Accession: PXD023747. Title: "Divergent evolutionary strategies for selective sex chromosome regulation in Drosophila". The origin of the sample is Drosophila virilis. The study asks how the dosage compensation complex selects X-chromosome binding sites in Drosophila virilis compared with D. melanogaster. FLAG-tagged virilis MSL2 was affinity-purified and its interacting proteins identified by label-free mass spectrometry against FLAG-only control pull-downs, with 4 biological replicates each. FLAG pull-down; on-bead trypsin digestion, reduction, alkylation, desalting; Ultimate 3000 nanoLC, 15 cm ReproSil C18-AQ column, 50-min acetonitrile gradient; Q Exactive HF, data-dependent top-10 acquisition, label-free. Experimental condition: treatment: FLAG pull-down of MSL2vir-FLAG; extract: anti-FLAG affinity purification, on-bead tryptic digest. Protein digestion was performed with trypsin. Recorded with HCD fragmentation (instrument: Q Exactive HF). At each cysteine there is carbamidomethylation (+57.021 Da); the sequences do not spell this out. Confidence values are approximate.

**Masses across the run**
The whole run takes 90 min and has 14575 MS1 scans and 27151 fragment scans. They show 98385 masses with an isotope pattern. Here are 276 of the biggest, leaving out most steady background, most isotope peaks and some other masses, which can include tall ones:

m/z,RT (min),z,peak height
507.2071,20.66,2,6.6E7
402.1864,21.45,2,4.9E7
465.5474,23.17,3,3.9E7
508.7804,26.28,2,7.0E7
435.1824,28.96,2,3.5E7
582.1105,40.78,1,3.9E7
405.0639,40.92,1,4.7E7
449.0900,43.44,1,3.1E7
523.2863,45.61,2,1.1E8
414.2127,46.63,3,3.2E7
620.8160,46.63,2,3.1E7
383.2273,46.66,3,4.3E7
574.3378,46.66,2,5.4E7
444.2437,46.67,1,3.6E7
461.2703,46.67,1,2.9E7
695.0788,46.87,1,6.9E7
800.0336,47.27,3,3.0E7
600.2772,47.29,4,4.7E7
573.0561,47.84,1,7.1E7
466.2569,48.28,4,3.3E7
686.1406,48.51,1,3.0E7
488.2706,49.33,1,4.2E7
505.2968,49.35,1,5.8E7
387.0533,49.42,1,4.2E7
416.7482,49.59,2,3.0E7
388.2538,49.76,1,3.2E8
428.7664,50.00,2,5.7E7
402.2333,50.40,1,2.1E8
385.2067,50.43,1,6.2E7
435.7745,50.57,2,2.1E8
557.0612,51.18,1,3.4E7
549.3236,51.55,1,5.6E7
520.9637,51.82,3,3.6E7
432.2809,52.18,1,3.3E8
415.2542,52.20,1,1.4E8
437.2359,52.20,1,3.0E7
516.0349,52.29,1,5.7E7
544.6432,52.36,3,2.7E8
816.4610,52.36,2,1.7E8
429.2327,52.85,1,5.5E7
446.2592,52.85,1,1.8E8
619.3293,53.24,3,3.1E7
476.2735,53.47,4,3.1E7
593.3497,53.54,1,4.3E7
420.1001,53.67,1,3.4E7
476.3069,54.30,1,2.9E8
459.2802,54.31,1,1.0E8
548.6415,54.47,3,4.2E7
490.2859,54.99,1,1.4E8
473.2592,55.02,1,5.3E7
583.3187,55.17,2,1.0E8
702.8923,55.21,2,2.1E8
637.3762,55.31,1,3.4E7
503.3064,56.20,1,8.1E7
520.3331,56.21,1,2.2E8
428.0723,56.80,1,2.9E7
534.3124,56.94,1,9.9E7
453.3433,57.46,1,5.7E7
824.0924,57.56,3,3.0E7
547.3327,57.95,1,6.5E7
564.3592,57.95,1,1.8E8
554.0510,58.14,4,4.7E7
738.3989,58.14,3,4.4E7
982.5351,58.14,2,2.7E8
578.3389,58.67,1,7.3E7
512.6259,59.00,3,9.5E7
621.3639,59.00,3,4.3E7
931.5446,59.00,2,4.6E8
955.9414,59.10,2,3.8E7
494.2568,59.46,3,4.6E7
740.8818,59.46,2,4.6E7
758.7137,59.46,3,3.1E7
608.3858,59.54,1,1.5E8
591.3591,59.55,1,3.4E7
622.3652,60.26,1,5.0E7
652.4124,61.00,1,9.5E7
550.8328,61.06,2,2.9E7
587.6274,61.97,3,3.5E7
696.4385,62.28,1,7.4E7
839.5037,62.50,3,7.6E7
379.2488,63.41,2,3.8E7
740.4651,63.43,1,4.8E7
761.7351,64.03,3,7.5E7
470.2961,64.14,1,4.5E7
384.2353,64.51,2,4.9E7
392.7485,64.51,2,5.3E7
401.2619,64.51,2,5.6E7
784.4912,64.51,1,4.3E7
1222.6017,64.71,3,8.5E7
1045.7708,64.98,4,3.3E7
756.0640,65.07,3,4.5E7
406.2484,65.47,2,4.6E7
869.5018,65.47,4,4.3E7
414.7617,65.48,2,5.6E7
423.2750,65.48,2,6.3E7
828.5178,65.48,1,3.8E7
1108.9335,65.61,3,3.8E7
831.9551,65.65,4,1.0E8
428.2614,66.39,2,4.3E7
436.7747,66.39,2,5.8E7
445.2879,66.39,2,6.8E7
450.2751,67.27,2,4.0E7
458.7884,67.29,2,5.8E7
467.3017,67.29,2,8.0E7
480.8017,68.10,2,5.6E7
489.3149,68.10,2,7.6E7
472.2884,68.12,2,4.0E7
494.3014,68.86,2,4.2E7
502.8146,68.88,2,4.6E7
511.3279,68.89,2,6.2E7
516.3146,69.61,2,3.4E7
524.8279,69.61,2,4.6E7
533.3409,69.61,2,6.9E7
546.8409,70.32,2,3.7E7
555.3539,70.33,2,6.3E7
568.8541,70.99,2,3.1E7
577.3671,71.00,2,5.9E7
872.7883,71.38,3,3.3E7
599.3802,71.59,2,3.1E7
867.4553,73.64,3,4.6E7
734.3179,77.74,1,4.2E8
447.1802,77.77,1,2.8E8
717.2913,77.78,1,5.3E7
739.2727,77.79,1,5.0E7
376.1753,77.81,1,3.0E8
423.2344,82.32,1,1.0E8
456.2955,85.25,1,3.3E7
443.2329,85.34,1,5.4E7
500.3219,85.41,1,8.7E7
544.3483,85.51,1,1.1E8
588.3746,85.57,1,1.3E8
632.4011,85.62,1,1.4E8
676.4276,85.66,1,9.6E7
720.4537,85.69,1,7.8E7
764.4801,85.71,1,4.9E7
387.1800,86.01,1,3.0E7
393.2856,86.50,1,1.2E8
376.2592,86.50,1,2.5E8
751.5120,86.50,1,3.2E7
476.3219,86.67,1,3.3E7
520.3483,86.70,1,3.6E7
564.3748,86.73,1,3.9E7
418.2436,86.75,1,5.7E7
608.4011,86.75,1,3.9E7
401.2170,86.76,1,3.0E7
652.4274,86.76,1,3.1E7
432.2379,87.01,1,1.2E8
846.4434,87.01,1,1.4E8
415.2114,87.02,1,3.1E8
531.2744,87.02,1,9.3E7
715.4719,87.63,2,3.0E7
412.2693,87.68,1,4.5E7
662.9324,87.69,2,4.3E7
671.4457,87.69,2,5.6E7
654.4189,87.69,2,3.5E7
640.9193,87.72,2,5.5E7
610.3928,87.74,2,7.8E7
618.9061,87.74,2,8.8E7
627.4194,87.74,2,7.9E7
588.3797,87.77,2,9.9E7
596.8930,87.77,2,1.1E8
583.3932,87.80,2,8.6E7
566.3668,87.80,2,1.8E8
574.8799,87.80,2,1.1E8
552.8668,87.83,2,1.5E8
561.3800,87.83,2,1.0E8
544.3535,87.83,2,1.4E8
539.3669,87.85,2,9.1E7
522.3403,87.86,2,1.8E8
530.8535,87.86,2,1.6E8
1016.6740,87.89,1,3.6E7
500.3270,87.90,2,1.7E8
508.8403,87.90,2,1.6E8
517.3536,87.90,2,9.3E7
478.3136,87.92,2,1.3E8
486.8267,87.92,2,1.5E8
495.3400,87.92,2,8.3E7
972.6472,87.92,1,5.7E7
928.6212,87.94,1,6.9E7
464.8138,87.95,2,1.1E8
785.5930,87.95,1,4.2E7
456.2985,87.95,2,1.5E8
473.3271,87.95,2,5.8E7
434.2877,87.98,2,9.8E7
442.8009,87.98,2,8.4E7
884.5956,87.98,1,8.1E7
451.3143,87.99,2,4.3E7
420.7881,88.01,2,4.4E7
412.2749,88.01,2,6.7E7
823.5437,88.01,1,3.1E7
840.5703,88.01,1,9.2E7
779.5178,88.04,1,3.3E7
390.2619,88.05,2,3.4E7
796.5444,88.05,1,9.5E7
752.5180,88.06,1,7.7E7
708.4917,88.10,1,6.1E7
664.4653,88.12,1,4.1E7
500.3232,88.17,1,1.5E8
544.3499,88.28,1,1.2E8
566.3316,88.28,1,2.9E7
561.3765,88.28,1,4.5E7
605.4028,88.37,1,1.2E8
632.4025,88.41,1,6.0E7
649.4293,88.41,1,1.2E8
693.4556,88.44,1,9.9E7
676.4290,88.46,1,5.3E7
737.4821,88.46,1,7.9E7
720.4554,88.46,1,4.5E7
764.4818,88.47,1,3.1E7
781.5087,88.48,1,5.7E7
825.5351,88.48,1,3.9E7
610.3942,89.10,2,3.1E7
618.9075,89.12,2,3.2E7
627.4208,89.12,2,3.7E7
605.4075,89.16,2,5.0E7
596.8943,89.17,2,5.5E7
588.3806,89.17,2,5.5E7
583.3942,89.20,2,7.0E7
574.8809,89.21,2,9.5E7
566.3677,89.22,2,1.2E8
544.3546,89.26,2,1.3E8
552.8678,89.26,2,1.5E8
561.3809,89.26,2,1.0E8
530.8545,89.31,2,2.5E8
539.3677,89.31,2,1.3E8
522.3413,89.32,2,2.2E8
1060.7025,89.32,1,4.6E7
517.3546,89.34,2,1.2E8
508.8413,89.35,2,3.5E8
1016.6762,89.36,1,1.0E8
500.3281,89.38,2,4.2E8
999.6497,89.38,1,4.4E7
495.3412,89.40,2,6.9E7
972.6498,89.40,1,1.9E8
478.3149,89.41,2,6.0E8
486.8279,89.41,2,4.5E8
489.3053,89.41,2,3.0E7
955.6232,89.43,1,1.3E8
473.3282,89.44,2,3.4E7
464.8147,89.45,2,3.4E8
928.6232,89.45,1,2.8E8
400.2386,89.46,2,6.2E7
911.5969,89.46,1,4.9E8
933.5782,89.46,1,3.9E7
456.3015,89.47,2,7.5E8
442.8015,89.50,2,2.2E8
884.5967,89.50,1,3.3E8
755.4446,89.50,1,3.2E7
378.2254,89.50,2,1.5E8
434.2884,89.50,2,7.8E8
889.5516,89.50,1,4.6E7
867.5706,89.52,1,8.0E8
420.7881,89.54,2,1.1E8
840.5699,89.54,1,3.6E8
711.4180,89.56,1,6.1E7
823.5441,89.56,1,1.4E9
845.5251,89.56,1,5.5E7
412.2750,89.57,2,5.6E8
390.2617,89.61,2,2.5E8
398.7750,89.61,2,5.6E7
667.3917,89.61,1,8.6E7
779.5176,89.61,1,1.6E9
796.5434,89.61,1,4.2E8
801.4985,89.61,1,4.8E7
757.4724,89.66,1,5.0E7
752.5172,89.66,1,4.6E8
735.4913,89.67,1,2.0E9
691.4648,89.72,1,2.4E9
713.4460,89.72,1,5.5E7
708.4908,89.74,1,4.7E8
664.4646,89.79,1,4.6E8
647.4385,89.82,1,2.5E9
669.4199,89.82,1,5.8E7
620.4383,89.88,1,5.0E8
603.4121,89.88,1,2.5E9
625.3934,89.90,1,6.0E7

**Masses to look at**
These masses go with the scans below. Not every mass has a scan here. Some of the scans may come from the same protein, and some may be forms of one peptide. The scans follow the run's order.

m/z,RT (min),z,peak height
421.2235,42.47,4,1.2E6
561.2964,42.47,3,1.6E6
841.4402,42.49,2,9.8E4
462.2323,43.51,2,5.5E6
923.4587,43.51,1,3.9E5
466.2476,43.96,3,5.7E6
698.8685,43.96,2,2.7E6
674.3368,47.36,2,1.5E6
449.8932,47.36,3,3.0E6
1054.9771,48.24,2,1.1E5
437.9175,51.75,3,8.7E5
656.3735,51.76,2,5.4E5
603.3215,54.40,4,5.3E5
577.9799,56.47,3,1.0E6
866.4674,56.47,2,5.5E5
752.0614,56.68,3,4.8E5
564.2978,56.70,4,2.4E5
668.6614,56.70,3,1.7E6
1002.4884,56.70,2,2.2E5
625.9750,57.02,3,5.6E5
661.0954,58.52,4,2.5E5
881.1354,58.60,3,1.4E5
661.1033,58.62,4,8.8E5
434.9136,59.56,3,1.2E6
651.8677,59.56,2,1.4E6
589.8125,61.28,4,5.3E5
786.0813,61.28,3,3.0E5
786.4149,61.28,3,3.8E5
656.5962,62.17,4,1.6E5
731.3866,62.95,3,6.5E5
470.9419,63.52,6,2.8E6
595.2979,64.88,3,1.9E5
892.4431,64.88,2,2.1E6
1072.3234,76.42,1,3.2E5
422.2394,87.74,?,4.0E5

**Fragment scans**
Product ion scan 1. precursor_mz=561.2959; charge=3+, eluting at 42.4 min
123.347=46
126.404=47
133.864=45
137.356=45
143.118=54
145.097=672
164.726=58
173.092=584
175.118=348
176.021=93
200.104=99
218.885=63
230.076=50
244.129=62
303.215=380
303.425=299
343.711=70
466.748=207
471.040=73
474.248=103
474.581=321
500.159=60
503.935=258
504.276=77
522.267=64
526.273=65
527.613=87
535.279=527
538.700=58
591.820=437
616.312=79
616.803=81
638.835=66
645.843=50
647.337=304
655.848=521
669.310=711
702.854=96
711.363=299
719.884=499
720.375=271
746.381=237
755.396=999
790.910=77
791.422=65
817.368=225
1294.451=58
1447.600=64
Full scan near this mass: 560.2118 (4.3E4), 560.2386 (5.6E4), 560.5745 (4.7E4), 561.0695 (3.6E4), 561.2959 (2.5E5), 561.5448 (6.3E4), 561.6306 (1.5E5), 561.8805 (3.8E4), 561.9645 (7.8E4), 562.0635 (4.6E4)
Peak identities: 755.396 = y_13++, 145.097 = a_2, 173.092 = b_2, 535.279 = y_9++, 655.848 = y_11++, 719.884 = y_12++, 591.820 = y_10++, 175.118 = y_1, 647.337 = y_11-NH3++, 711.363 = y_12-NH3++, 503.935 = y_13+++, 466.748 = y_8++, 200.104 = int AQ, 527.613 = y_14+++, 790.910 = y_14++, 526.273 = y_9-H2O++, 244.129 = b_3
Peptide: TAAQQLHTNLGSRER
Confidence in the match: almost certain, 99%
From: Uncharacterized protein (Dvir\GJ10887, B4M473)

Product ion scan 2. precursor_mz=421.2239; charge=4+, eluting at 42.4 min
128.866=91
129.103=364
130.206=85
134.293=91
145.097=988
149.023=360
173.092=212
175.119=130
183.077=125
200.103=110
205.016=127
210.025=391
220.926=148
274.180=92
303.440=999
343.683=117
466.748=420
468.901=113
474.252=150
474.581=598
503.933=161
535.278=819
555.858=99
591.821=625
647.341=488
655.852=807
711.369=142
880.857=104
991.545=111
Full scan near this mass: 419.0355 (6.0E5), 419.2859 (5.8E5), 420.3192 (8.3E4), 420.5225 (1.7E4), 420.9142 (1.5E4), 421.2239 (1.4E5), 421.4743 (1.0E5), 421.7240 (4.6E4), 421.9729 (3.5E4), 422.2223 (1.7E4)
Same neutral mass as scan 1, in a different charge state and at about the same time. Shared peaks include scan 1's b_2, y_1, y_8++, y_9++, y_10++, y_11++ and y_13+++.
Peak identities: 145.097 = a_2, 535.278 = y_9++, 655.852 = y_11++, 591.821 = y_10++, 647.341 = y_11-NH3++, 466.748 = y_8++, 173.092 = b_2, 503.933 = y_13+++, 711.369 = y_12-NH3++, 175.119 = y_1, 200.103 = int AQ
Peptide: TAAQQLHTNLGSRER
Confidence in the match: highly likely, 90%
From: Uncharacterized protein (Dvir\GJ10887, B4M473)

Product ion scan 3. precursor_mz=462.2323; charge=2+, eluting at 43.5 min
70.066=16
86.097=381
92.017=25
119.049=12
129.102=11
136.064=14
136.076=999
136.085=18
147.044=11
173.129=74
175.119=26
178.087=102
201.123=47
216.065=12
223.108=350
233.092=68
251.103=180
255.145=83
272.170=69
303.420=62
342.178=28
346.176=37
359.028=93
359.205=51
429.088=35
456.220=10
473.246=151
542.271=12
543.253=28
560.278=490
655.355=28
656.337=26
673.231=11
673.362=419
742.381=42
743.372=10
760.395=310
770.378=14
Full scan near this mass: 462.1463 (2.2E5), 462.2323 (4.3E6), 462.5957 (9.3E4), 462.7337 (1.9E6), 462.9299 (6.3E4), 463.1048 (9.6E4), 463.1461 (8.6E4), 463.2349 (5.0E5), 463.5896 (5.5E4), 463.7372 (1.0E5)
Peak identities: 136.076 = Imm-Y, 560.278 = y_5, 673.362 = y_6, 86.097 = Imm-L/I, 223.108 = a_2, 760.395 = y_7, 251.103 = b_2, 473.246 = y_4, 255.145 = y_2-NH3, 173.129 = int SL-CO, 272.170 = y_2, 233.092 = b_2-H2O, 359.205 = y_3, 201.123 = int SL, 742.381 = y_7-H2O, 346.176 = b_3-H2O, 543.253 = y_5-NH3, 342.178 = y_3-NH3, 655.355 = y_6-H2O, 656.337 = y_6-NH3, 175.119 = y_1, 70.066 = Imm-P, 542.271 = y_5-H2O, 456.220 = y_4-NH3, 743.372 = y_7-NH3
Peptide: YSLSNSPR
Confidence in the match: almost certain, 99%
From: Uncharacterized protein (Dvir\GJ10887, B4M473)

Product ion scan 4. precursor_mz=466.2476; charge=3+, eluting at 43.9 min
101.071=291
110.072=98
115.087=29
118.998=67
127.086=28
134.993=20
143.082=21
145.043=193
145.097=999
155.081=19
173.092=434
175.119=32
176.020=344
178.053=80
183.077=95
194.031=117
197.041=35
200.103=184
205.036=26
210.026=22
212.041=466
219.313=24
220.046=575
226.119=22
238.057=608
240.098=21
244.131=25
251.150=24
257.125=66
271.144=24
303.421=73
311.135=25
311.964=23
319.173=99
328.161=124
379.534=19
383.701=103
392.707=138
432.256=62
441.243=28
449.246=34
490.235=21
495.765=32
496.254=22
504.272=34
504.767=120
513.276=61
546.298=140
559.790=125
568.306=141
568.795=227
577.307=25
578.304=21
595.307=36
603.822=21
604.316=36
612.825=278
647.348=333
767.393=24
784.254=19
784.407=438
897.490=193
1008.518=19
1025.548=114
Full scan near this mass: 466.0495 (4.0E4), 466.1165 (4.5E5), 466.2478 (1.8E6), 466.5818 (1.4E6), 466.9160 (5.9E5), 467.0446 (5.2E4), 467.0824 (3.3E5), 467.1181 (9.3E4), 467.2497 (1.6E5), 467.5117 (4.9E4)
Compared with scan 1, the neutral mass is about 285.14 Da lighter. The peaks in common include that scan's b_2, b_3 and y_1. Moved by the same mass, divided by the ion's charge: that scan's y_9++ to 392.707 (y_7++ here), y_10++ to 449.246 (y_8++ here), y_11++ to 513.276 (y_9++ here), y_12++ to 577.307 (y_10++ here), y_13++ to 612.825 (y_11++ here).
Peak identities: 145.097 = a_2, 784.407 = y_7, 173.092 = b_2, 647.348 = y_6, 101.071 = Imm-Q, 612.825 = y_11++, 568.795 = y_10-NH3++, 897.490 = y_8, 200.103 = int AQ, 546.298 = y_5, 392.707 = y_7++, 328.161 = int AQQ, 504.767 = y_9-NH3++, 1025.548 = y_9, 383.701 = y_7-H2O++, 319.173 = y_3, 110.072 = Imm-H, 257.125 = int QQ, 432.256 = y_4, 513.276 = y_9++, 604.316 = y_11-NH3++, 449.246 = y_8++, 504.272 = y_9-H2O++, 175.119 = y_1, 115.087 = int AA-CO, 441.243 = int AQQL, 577.307 = y_10++, 244.131 = b_3, 251.150 = int LH, 226.119 = b_3-H2O, 143.082 = int AA, 603.822 = y_11-H2O++, 155.081 = b_2-H2O, 1008.518 = y_9-NH3
Peptide: TAAQQLHTNLGSR
Confidence in the match: almost certain, 99%
From: Uncharacterized protein (Dvir\GJ10887, B4M473)

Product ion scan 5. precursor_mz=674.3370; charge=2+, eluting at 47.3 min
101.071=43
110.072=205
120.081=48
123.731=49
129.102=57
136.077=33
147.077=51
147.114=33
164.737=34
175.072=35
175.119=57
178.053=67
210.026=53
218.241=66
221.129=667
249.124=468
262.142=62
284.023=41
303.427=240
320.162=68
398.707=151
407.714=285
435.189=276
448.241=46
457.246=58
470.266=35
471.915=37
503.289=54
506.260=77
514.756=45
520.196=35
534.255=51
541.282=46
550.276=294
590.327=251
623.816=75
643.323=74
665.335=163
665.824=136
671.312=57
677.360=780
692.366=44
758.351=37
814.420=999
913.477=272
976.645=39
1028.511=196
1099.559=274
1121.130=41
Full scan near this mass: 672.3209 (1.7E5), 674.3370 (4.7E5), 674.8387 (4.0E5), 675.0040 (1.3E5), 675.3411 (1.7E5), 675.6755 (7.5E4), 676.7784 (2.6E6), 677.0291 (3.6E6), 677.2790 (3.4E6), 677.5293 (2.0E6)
Peak identities: 814.420 = y_8, 677.360 = y_7, 221.129 = a_2, 249.124 = b_2, 550.276 = y_11++, 407.714 = y_8++, 435.189 = b_4, 1099.559 = y_11, 913.477 = y_9, 590.327 = y_6, 110.072 = Imm-H, 1028.511 = y_10, 665.335 = prec-H2O++, 398.707 = y_8-H2O++, 665.824 = prec-NH3++, 506.260 = a_5, 623.816 = y_12++, 643.323 = a_6, 320.162 = b_3, 457.246 = y_9++, 671.312 = b_6, 175.119 = y_1, 503.289 = y_5, 534.255 = b_5, 147.077 = int SS-CO, 120.081 = Imm-F, 448.241 = y_9-H2O++, 541.282 = y_11-H2O++, 514.756 = y_10++, 758.351 = b_7, 175.072 = int SS
Peptide: TFADVHSSGLASR
Confidence in the match: almost certain, 99%
From: Uncharacterized protein (Dvir\GJ10887, B4M473)

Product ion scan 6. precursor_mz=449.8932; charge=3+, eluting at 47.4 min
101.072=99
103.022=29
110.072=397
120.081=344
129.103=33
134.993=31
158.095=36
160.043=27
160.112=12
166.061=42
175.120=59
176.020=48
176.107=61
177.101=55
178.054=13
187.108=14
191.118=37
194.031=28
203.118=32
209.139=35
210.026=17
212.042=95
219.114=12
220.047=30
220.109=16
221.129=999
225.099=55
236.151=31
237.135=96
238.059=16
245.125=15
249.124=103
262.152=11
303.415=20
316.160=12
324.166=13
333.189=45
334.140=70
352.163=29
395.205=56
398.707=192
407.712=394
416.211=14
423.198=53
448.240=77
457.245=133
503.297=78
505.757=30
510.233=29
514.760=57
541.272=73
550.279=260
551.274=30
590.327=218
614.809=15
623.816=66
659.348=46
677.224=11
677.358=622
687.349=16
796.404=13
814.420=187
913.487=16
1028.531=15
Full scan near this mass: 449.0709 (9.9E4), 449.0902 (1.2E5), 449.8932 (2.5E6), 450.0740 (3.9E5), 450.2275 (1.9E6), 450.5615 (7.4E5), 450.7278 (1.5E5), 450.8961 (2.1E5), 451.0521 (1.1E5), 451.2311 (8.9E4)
The same neutral mass as scan 5, in a different charge state and at about the same time. Recurring here: that scan's y_7, y_8, y_8++, y_9, y_9++, y_10++, y_11++ and y_12++.
Peak identities: 221.129 = a_2, 677.358 = y_7, 110.072 = Imm-H, 407.712 = y_8++, 120.081 = Imm-F, 550.279 = y_11++, 590.327 = y_6, 398.707 = y_8-H2O++, 814.420 = y_8, 457.245 = y_9++, 249.124 = b_2, 237.135 = int VH, 503.297 = y_5, 448.240 = y_9-H2O++, 541.272 = y_11-H2O++, 334.140 = int FAD, 623.816 = y_12++, 175.120 = y_1, 514.760 = y_10++, 225.099 = int HS, 423.198 = b_8++, 659.348 = y_7-H2O, 333.189 = y_3, 191.118 = int FA-CO, 158.095 = y_1-NH3, 209.139 = int VH-CO, 505.757 = y_10-H2O++, 352.163 = int DVH, 913.487 = y_9, 245.125 = y_2-NH3, 614.809 = y_12-H2O++, 416.211 = y_12+++, 324.166 = int VHS, 796.404 = y_8-H2O, 219.114 = int FA, 316.160 = y_3-NH3, 262.152 = y_2
Peptide: TFADVHSSGLASR
Confidence in the match: almost certain, 99%
From: Uncharacterized protein (Dvir\GJ10887, B4M473)

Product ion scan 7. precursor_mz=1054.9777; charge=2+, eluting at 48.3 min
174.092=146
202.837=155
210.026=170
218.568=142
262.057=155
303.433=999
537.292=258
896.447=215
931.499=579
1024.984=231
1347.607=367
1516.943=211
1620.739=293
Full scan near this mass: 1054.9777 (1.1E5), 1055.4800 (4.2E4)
Peak identities: 1347.607 = y_12, 1620.739 = y_14, 537.292 = y_4, 896.447 = y_8
Peptide: SNSSICLSNSYTNGSPQHR
Confidence in the match: about even, 60%
Not ruled out: something unlisted - about even, 40%
From: Uncharacterized protein (Dvir\GJ10887, B4M473), if the peptide is right

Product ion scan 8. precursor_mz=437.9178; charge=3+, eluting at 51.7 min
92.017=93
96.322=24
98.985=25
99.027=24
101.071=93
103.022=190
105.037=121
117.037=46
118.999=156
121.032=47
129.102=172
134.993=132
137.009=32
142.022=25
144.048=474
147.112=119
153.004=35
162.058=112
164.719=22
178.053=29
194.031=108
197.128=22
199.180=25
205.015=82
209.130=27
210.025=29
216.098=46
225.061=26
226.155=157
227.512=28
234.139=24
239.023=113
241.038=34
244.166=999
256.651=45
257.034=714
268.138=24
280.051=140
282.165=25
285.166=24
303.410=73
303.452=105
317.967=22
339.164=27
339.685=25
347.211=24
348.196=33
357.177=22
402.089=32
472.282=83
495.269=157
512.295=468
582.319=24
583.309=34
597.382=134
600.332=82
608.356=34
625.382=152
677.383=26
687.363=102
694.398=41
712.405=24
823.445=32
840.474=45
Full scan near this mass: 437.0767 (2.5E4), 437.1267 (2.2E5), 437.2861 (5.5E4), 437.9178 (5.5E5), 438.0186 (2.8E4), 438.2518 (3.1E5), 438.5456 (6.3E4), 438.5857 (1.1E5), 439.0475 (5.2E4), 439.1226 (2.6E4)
Peak identities: 244.166 = y_2, 512.295 = b_4, 129.102 = y_1-H2O, 226.155 = y_2-H2O, 495.269 = b_4-NH3, 625.382 = b_5, 597.382 = a_5, 147.112 = y_1, 687.363 = y_6, 101.071 = a_1, 472.282 = y_4, 600.332 = y_5, 216.098 = int SQ, 840.474 = b_7, 256.651 = b_4++, 694.398 = b_6-H2O, 583.309 = b_10++, 608.356 = b_5-NH3, 348.196 = b_6-NH3++, 823.445 = b_7-NH3, 285.166 = b_2, 268.138 = b_2-NH3, 582.319 = y_5-H2O, 712.405 = b_6, 357.177 = int QLD
Peptide: QRLNLSQLDPK
Confidence in the match: almost certain, 99%
From: Uncharacterized protein (Dvir\GJ10887, B4M473)

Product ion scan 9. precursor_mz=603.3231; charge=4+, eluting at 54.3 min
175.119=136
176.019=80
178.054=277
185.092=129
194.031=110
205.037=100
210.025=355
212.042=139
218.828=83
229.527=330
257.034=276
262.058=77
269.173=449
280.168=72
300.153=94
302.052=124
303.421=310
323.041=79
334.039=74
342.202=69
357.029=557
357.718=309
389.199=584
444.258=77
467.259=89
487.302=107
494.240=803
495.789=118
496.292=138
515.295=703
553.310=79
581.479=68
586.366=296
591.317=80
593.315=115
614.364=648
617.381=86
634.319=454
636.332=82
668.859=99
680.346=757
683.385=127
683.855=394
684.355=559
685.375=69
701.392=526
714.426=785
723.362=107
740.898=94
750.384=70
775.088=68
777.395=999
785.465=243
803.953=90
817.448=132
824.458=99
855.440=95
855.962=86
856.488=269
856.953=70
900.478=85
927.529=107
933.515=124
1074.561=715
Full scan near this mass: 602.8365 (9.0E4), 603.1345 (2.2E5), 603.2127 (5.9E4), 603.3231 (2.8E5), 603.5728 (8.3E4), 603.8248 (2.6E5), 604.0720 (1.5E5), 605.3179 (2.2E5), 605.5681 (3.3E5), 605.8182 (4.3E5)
Peak identities: 777.395 = y_7, 494.240 = y_4, 680.346 = y_6, 1074.561 = y_10, 515.295 = b_5, 614.364 = b_6, 389.199 = y_7++, 684.355 = b_7-NH3, 701.392 = b_7, 586.366 = a_6, 175.119 = y_1, 817.448 = b_15++, 185.092 = int SP, 683.385 = b_7-H2O, 593.315 = y_5, 487.302 = a_5, 668.859 = b_12++, 855.440 = y_15++, 900.478 = b_17-H2O++, 636.332 = int PLCHK, 444.258 = b_4, 750.384 = y_13++, 856.953 = b_16-H2O++, 342.202 = b_7-H2O++
Peptide: RSSIAVSPLCHKPSLPSVSMTR
Confidence in the match: almost certain, 99%
From: Uncharacterized protein (Dvir\GJ10887, B4M473)

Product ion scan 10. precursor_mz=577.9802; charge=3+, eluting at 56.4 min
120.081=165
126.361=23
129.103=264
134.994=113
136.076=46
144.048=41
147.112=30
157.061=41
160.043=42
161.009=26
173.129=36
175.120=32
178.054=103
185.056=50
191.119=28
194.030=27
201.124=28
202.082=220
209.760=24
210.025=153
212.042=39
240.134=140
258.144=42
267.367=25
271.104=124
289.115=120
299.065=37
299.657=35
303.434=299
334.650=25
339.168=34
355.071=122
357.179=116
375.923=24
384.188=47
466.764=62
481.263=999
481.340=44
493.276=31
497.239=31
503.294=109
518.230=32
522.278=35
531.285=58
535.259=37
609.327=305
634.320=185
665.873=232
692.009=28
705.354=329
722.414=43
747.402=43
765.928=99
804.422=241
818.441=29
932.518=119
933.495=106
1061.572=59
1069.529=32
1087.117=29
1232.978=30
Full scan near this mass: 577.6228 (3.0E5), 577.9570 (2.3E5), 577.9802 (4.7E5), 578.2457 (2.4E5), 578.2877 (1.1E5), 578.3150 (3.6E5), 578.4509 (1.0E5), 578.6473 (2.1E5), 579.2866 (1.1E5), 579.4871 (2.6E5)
Peak identities: 705.354 = y_6, 609.327 = y_11++, 804.422 = y_7, 665.873 = y_12++, 202.082 = b_2, 271.104 = b_3-H2O, 289.115 = b_3, 932.518 = y_8, 357.179 = int DQL, 503.294 = y_4, 765.928 = y_14++, 466.764 = y_8++, 1061.572 = y_9, 531.285 = y_9++, 185.056 = b_2-NH3, 384.188 = b_4-H2O, 722.414 = y_13++, 522.278 = y_9-H2O++, 175.120 = y_1
Peptide: SNSLLGVEKVSDQLSR
Confidence in the match: almost certain, 99%
From: Uncharacterized protein (Dvir\GJ10887, B4M473)

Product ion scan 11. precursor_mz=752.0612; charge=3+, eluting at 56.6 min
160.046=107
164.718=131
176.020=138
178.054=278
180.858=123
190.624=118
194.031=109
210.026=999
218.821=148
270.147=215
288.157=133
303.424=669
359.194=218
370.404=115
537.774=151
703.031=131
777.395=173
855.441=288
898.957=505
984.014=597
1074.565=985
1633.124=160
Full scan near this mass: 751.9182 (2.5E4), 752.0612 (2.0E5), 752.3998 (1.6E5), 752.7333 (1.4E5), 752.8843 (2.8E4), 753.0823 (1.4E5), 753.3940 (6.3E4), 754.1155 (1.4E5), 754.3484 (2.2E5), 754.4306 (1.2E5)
Against scan 9, the neutral mass is about 156.10 Da lighter. The peaks in common include that scan's y_7, y_10 and y_15++. Shifted by that mass: scan 9's b_4 to 288.157 (b_3 here), b_5 to 359.194 (b_4 here).
Peak identities: 1074.565 = y_10, 984.014 = y_18++, 898.957 = y_16++, 855.441 = y_15++, 359.194 = b_4, 270.147 = b_3-H2O, 777.395 = y_7, 537.774 = y_10++, 288.157 = b_3
Peptide: SSIAVSPLCHKPSLPSVSMTR
Confidence in the match: highly likely, 90%
From: Uncharacterized protein (Dvir\GJ10887, B4M473)

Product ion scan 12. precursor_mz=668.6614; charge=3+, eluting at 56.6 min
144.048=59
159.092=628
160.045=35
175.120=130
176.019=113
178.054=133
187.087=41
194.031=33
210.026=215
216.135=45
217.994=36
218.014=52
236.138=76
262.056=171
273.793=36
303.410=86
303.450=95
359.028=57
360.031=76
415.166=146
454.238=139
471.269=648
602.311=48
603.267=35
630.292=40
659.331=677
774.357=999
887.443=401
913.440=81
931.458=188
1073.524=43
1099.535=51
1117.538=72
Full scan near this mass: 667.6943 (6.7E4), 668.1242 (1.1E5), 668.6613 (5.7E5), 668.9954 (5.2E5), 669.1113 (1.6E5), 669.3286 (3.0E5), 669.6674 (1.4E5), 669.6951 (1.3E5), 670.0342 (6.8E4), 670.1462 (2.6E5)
Peak identities: 774.357 = y_7, 659.331 = y_6, 471.269 = y_4, 159.092 = Imm-W, 887.443 = y_8, 931.458 = b_9, 415.166 = int PMAD, 454.238 = y_4-NH3, 913.440 = b_9-H2O, 236.138 = y_4++, 1117.538 = b_10, 1099.535 = b_10-H2O, 602.311 = y_5, 216.135 = int SK, 1073.524 = y_9
Peptide: LSKPMADSTWIDGMPARQ
Confidence in the match: highly likely, 90%
From: Uncharacterized protein (Dvir\GJ10887, B4M473)

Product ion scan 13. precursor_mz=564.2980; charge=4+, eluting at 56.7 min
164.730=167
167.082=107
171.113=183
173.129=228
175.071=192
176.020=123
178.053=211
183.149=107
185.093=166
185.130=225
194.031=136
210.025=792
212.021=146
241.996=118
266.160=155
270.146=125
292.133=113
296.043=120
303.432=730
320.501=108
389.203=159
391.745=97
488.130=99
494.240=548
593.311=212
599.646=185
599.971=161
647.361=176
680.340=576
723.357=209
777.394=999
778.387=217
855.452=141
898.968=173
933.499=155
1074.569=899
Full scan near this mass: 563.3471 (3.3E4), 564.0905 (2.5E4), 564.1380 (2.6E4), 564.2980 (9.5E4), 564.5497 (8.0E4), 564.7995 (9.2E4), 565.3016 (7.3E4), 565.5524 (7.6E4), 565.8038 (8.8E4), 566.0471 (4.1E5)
The same neutral mass as scan 11, at another charge and at about the same time. Shared peaks include that scan's y_7, y_10, y_15++ and y_16++.
Peak identities: 777.394 = y_7, 1074.569 = y_10, 680.340 = y_6, 494.240 = y_4, 185.130 = int IA, 593.311 = y_5, 175.071 = b_2, 599.646 = y_16+++, 171.113 = int AV, 898.968 = y_16++, 185.093 = int SP, 389.203 = y_7++, 855.452 = y_15++, 270.146 = b_3-H2O, 167.082 = int SP-H2O
Peptide: SSIAVSPLCHKPSLPSVSMTR
Confidence in the match: highly likely, 90%
From: Uncharacterized protein (Dvir\GJ10887, B4M473)

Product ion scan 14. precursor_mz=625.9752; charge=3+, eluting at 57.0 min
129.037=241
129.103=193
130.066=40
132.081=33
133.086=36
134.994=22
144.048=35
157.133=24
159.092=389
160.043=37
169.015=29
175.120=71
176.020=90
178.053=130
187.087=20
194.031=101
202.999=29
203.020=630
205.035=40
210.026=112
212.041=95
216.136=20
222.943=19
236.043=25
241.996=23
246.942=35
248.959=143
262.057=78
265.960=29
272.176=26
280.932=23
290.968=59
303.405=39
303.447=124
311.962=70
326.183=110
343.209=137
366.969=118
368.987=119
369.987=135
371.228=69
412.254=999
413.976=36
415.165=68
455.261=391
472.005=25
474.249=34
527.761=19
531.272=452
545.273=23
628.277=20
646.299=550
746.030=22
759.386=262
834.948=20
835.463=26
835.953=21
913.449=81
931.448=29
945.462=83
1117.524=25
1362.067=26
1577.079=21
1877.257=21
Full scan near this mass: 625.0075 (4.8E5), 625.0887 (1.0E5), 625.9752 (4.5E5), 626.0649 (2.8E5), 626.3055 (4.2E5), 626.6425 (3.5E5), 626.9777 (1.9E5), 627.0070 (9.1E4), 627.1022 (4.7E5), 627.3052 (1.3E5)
Compared with scan 12, the neutral mass is about 128.06 Da lighter. Recurring here: that scan's b_9 and b_10. Shifted by that mass: that scan's y_4 to 343.209 (y_3 here), y_5 to 474.249 (y_4 here), y_6 to 531.272 (y_5 here), y_7 to 646.299 (y_6 here), y_8 to 759.386 (y_7 here).
Peak identities: 646.299 = y_6, 531.272 = y_5, 159.092 = Imm-W, 759.386 = y_7, 343.209 = y_3, 326.183 = y_3-NH3, 945.462 = y_8, 913.449 = b_9-H2O, 175.120 = y_1, 415.165 = int PMAD, 474.249 = y_4, 931.448 = b_9, 1117.524 = b_10, 628.277 = y_6-H2O
Peptide: LSKPMADSTWIDGMPAR
Confidence in the match: highly likely, 90%
From: Uncharacterized protein (Dvir\GJ10887, B4M473)

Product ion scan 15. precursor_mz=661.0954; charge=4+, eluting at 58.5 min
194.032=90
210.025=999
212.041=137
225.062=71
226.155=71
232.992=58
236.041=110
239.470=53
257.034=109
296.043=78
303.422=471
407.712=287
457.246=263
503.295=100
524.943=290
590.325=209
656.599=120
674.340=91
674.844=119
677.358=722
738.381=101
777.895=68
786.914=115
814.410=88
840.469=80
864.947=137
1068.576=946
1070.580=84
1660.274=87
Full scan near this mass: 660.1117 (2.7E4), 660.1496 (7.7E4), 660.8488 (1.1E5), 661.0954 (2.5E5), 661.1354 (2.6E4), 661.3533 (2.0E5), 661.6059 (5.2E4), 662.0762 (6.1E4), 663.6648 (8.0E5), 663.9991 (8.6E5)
Peak identities: 1068.576 = b_9, 677.358 = y_7, 524.943 = y_15+++, 407.712 = y_8++, 457.246 = y_9++, 590.325 = y_6, 656.599 = prec-NH3++++, 674.844 = y_13++ isotope, 786.914 = y_15++, 738.381 = y_14++, 503.295 = y_5, 674.340 = y_13++, 814.410 = y_8, 840.469 = b_7, 226.155 = int PK
Peptide: QRLNLSQLDPKTFADVHSSGLASR via the M+1 peak
Confidence in the match: about even, 45%
Not ruled out: QRLN(deam)LSQLDPKTFADVHSSGLASR - less likely, 30%; Q(deam)RLNLSQLDPKTFADVHSSGLASR - less likely, 10%; QRLNLSQ(deam)LDPKTFADVHSSGLASR - less likely, 5%
The 1 Da shift has two readings: isotope or deamidation.
From: Uncharacterized protein (Dvir\GJ10887, B4M473)

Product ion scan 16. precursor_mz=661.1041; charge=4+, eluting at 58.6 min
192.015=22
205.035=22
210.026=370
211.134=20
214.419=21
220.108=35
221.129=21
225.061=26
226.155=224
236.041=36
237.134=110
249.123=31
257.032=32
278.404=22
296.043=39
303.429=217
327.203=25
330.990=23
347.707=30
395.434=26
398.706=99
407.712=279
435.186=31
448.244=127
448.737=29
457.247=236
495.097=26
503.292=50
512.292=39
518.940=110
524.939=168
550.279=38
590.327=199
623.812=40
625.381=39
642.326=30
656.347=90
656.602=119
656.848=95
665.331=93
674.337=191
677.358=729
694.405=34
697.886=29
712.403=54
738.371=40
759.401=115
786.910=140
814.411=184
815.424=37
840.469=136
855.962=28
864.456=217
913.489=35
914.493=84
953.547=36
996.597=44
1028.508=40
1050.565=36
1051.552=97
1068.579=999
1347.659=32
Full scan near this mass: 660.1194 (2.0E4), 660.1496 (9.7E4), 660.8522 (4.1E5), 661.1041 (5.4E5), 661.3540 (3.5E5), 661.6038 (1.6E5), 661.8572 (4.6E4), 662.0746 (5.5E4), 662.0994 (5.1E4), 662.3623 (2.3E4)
Peak identities: 1068.579 = b_9, 677.358 = y_7, 407.712 = y_8++, 457.247 = y_9++, 226.155 = int PK, 864.456 = b_15++, 590.327 = y_6, 674.337 = y_13++, 814.411 = y_8, 524.939 = y_15+++, 786.910 = y_15++, 840.469 = b_7, 448.244 = y_9-H2O++, 656.602 = prec-NH3++++, 237.134 = int VH, 398.706 = y_8-H2O++, 1051.552 = b_9-NH3, 656.848 = prec-NH3++++ isotope, 665.331 = y_13-H2O++, 656.347 = prec-H2O++++, 914.493 = y_9 isotope, 712.403 = b_6, 503.292 = y_5, 1028.508 = y_10, 738.371 = y_14++, 623.812 = y_12++, 625.381 = b_5, 512.292 = b_4, 550.279 = y_11++, 953.547 = b_8, 1050.565 = b_9-H2O, 913.489 = y_9, 694.405 = b_6-H2O, 1347.659 = y_13, 435.186 = int TFAD, 249.123 = int TF, 347.707 = b_6-H2O++, 697.886 = b_12++, 448.737 = y_9-NH3++, 327.203 = int PKT, 221.129 = int TF-CO
Peptide: QRLNLSQLDPKTFADVHSSGLASR via the M+1 peak
Confidence in the match: almost certain, 99%
From: Uncharacterized protein (Dvir\GJ10887, B4M473)

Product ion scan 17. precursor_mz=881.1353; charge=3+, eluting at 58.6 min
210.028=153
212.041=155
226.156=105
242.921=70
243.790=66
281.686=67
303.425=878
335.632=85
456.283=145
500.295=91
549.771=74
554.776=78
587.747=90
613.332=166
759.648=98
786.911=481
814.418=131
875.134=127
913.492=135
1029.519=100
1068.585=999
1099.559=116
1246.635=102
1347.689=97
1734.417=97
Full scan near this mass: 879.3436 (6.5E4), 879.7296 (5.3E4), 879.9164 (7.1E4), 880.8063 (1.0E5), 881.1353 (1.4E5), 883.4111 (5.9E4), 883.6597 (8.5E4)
Peak identities: 1068.585 = b_9, 786.911 = y_15++, 913.492 = y_9, 814.418 = y_8, 875.134 = prec-NH3+++, 1099.559 = y_11, 226.156 = int PK, 1246.635 = y_12, 1347.689 = y_13
Peptide: QRLNLSQLDPKTFADVHSSGLASR via the M+1 peak
Confidence in the match: highly likely, 90%
From: Uncharacterized protein (Dvir\GJ10887, B4M473)

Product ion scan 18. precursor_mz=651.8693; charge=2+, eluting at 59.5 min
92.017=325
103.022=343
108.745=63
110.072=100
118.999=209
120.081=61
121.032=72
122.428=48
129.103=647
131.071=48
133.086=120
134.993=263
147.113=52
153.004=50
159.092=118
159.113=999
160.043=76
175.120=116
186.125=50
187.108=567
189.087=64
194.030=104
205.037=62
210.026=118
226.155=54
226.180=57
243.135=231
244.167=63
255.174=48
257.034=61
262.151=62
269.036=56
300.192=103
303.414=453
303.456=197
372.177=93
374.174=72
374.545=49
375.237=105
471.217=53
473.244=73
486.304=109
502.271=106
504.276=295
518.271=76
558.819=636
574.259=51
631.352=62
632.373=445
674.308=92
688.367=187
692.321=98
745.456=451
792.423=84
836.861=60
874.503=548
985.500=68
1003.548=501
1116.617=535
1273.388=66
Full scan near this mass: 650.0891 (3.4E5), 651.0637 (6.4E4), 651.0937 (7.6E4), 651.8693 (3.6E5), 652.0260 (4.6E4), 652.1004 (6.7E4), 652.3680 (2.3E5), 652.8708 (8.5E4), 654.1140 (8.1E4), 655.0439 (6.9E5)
Peak identities: 159.113 = a_2, 558.819 = y_9++, 187.108 = b_2, 874.503 = y_7, 1116.617 = y_9, 1003.548 = y_8, 745.456 = y_6, 632.373 = y_5, 504.276 = y_4, 243.135 = int LE, 175.120 = y_1, 502.271 = y_8++, 375.237 = y_3, 300.192 = b_3, 372.177 = int LEE, 262.151 = y_2
Peptide: SVLEELKEISR
Confidence in the match: almost certain, 99%
From: Uncharacterized protein (Dvir\GJ10887, B4M473)

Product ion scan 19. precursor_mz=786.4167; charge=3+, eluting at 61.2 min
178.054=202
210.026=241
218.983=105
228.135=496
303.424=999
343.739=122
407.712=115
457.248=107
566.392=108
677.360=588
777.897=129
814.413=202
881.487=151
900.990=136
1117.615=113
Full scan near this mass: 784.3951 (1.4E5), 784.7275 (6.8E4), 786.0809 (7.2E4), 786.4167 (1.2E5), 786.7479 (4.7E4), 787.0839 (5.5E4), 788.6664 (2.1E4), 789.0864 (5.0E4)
Peak identities: 677.360 = y_7, 228.135 = b_2, 814.413 = y_8, 777.897 = y_15-H2O++, 407.712 = y_8++, 457.248 = y_9++
Peptide: LNLSQLDPKTFADVHSSGLASR via the M+1 peak
Confidence in the match: about even, 60%
Not ruled out: something unlisted - about even, 40%
From: Uncharacterized protein (Dvir\GJ10887, B4M473), if the peptide is right

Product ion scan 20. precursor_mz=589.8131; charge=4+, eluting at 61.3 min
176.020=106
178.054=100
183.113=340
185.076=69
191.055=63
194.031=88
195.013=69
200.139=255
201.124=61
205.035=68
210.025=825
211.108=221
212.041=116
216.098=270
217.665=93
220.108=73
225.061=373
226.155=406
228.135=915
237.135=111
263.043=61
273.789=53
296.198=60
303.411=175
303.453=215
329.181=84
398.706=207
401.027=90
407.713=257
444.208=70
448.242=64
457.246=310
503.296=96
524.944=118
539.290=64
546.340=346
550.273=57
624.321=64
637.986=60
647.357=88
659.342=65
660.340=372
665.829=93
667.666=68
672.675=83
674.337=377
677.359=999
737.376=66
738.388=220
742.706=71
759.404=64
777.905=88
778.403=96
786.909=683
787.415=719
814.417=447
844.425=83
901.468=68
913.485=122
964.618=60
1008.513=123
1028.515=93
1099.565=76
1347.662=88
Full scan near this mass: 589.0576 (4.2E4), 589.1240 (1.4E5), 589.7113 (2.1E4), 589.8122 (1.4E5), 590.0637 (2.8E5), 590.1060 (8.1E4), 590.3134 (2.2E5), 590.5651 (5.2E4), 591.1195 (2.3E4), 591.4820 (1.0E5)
Against scan 5, the neutral mass is about 1008.56 Da heavier. Recurring here: that scan's y_5, y_7, y_8, y_8++, y_9, y_9++ and y_10.
Peak identities: 677.359 = y_7, 228.135 = b_2, 787.415 = y_15++ isotope, 786.909 = y_15++, 814.417 = y_8, 226.155 = int PK, 674.337 = y_13++, 660.340 = int PKTFAD, 183.113 = int LS-H2O, 457.246 = y_9++, 216.098 = int SQ, 407.713 = y_8++, 200.139 = a_2, 211.108 = b_2-NH3, 738.388 = y_14++, 398.706 = y_8-H2O++, 1008.513 = y_19++, 913.485 = y_9, 524.944 = y_15+++, 237.135 = int VH, 503.296 = y_5, 778.403 = y_15-NH3++, 665.829 = y_13-NH3++, 1028.515 = y_10, 1347.662 = y_13, 777.905 = y_15-H2O++, 329.181 = int LSQ, 672.675 = y_19+++, 844.425 = y_16++, 444.208 = int SQLD, 659.342 = y_7-H2O, 448.242 = y_9-H2O++, 201.124 = int LS
Peptide: LNLSQLDPKTFADVHSSGLASR
Confidence in the match: almost certain, 99%
From: Uncharacterized protein (Dvir\GJ10887, B4M473)

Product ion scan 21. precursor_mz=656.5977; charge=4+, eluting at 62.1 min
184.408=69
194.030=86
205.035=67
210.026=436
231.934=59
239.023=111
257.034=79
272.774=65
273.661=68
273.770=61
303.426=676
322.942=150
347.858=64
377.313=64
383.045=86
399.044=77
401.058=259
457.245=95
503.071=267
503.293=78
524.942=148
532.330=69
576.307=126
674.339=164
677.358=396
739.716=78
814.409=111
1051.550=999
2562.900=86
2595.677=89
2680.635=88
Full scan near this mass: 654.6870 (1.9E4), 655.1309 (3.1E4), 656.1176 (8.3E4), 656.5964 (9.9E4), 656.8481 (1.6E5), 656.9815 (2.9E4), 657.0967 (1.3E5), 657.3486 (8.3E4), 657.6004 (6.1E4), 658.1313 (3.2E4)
Against scan 20, the neutral mass is about 267.14 Da heavier. The peaks in common include that scan's y_5, y_7, y_8, y_9++, y_13++ and y_15+++.
Peak identities: 1051.550 = b_9, 677.358 = y_7, 674.339 = y_13++, 524.942 = y_15+++, 814.409 = y_8, 457.245 = y_9++, 503.293 = y_5
Peptide: (pyro)-QRLNLSQLDPKTFADVHSSGLASR
Confidence in the match: highly likely, 90%
From: Uncharacterized protein (Dvir\GJ10887, B4M473)

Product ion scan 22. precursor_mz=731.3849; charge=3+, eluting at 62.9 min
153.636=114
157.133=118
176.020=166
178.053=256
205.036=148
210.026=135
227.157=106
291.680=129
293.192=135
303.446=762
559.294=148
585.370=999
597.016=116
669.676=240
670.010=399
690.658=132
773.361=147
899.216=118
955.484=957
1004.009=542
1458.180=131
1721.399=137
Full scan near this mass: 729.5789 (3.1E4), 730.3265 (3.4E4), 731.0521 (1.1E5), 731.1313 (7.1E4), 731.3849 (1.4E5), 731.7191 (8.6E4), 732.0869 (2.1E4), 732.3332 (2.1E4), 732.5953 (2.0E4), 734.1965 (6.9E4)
Peak identities: 585.370 = y_5, 955.484 = y_16++, 1004.009 = y_17++, 670.010 = y_17+++ isotope, 669.676 = y_17+++, 293.192 = y_5++, 157.133 = a_2
Peptide: IAPPERSFYCGNTLPSLLR via the M+1 peak
Confidence in the match: about even, 60%
Not ruled out: something unlisted - about even, 40%
From: Uncharacterized protein (Dvir\GJ10887, B4M473), if the peptide is right

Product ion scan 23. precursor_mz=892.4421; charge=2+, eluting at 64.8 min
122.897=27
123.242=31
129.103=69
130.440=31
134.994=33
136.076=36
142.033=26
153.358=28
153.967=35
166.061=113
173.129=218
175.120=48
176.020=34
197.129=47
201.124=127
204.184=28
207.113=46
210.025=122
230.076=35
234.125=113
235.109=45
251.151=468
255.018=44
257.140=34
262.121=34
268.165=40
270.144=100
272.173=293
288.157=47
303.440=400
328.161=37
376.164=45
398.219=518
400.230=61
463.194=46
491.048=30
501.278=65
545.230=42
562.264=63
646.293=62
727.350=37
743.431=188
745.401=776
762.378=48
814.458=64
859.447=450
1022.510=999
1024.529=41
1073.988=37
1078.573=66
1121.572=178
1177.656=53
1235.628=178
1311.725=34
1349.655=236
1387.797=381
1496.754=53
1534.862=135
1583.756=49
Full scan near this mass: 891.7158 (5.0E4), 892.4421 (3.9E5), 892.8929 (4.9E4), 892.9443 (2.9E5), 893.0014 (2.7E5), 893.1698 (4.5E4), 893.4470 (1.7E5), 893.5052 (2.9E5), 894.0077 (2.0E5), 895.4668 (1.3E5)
Peak identities: 1022.510 = y_8, 745.401 = y_6, 859.447 = y_7, 272.173 = y_2, 1349.655 = y_11, 173.129 = a_2, 1235.628 = y_10, 1121.572 = y_9, 201.124 = b_2, 234.125 = int FN-CO, 270.144 = b_3-H2O, 501.278 = y_4, 646.293 = b_6-NH3, 400.230 = y_3, 1496.754 = y_12, 1583.756 = y_13, 762.378 = b_7, 175.120 = y_1, 288.157 = b_3, 207.113 = int SF-CO, 463.194 = int SFNN, 235.109 = int SF, 376.164 = int FNN, 328.161 = int NNV, 136.076 = Imm-Y, 262.121 = int FN
Peptide: SISFNNVYNPFTQPR
Confidence in the match: almost certain, 99%
From: Uncharacterized protein (Dvir\GJ10887, B4M473)
Probably mixed in: IHFPLVTYAPVISAEK (2+, m/z 893.00): 251.151 = b_2, 398.219 = b_3, 743.431 = y_7, 1177.656 = y_11, 1534.862 = y_14

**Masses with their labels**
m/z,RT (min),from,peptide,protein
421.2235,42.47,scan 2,TAAQQLHTNLGSRER,Uncharacterized protein (B4M473)
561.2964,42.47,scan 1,TAAQQLHTNLGSRER,Uncharacterized protein (B4M473)
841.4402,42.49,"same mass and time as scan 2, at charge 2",TAAQQLHTNLGSRER,Uncharacterized protein (B4M473)
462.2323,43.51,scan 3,YSLSNSPR,Uncharacterized protein (B4M473)
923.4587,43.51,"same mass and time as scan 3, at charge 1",YSLSNSPR,Uncharacterized protein (B4M473)
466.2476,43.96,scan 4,TAAQQLHTNLGSR,Uncharacterized protein (B4M473)
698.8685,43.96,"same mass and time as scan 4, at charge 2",TAAQQLHTNLGSR,Uncharacterized protein (B4M473)
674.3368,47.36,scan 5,TFADVHSSGLASR,Uncharacterized protein (B4M473)
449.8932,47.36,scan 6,TFADVHSSGLASR,Uncharacterized protein (B4M473)
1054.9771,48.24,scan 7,SNSSICLSNSYTNGSPQHR (uncertain),"Uncharacterized protein (B4M473), if the peptide is right"
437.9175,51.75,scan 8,QRLNLSQLDPK,Uncharacterized protein (B4M473)
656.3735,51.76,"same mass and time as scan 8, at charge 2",QRLNLSQLDPK,Uncharacterized protein (B4M473)
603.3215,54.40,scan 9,RSSIAVSPLCHKPSLPSVSMTR,Uncharacterized protein (B4M473)
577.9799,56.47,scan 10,SNSLLGVEKVSDQLSR,Uncharacterized protein (B4M473)
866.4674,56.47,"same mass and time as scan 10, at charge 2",SNSLLGVEKVSDQLSR,Uncharacterized protein (B4M473)
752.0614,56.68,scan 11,SSIAVSPLCHKPSLPSVSMTR,Uncharacterized protein (B4M473)
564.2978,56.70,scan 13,SSIAVSPLCHKPSLPSVSMTR,Uncharacterized protein (B4M473)
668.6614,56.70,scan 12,LSKPMADSTWIDGMPARQ,Uncharacterized protein (B4M473)
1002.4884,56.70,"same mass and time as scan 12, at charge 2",LSKPMADSTWIDGMPARQ,Uncharacterized protein (B4M473)
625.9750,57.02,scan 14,LSKPMADSTWIDGMPAR,Uncharacterized protein (B4M473)
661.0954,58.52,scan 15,QRLNLSQLDPKTFADVHSSGLASR via the M+1 peak (uncertain),Uncharacterized protein (B4M473)
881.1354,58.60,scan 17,QRLNLSQLDPKTFADVHSSGLASR via the M+1 peak,Uncharacterized protein (B4M473)
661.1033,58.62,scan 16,QRLNLSQLDPKTFADVHSSGLASR via the M+1 peak,Uncharacterized protein (B4M473)
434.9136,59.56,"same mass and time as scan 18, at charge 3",SVLEELKEISR,Uncharacterized protein (B4M473)
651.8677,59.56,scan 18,SVLEELKEISR,Uncharacterized protein (B4M473)
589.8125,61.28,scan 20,LNLSQLDPKTFADVHSSGLASR,Uncharacterized protein (B4M473)
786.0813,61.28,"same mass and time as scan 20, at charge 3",LNLSQLDPKTFADVHSSGLASR,Uncharacterized protein (B4M473)
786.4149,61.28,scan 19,LNLSQLDPKTFADVHSSGLASR via the M+1 peak (uncertain),"Uncharacterized protein (B4M473), if the peptide is right"
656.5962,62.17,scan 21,(pyro)-QRLNLSQLDPKTFADVHSSGLASR,Uncharacterized protein (B4M473)
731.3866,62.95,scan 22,IAPPERSFYCGNTLPSLLR via the M+1 peak (uncertain),"Uncharacterized protein (B4M473), if the peptide is right"
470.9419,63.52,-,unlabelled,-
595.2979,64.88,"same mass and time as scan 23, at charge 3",SISFNNVYNPFTQPR,Uncharacterized protein (B4M473)
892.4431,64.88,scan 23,SISFNNVYNPFTQPR,Uncharacterized protein (B4M473)
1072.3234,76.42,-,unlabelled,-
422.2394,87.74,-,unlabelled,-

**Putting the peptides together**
- Scans 1, 2, 3, 4, 5, 6, 8, 9, 10, 11, 12, 13, 14, 15, 16, 17, 18, 20, 21 and 23: 14 peptides of Uncharacterized protein (Dvir\GJ10887, B4M473). These scans cover residues 5-30, 32-46, 83-106, 121-157, 177-192 and 212-222 of its 1031 residues. Scans 7, 19 and 22 may belong here too.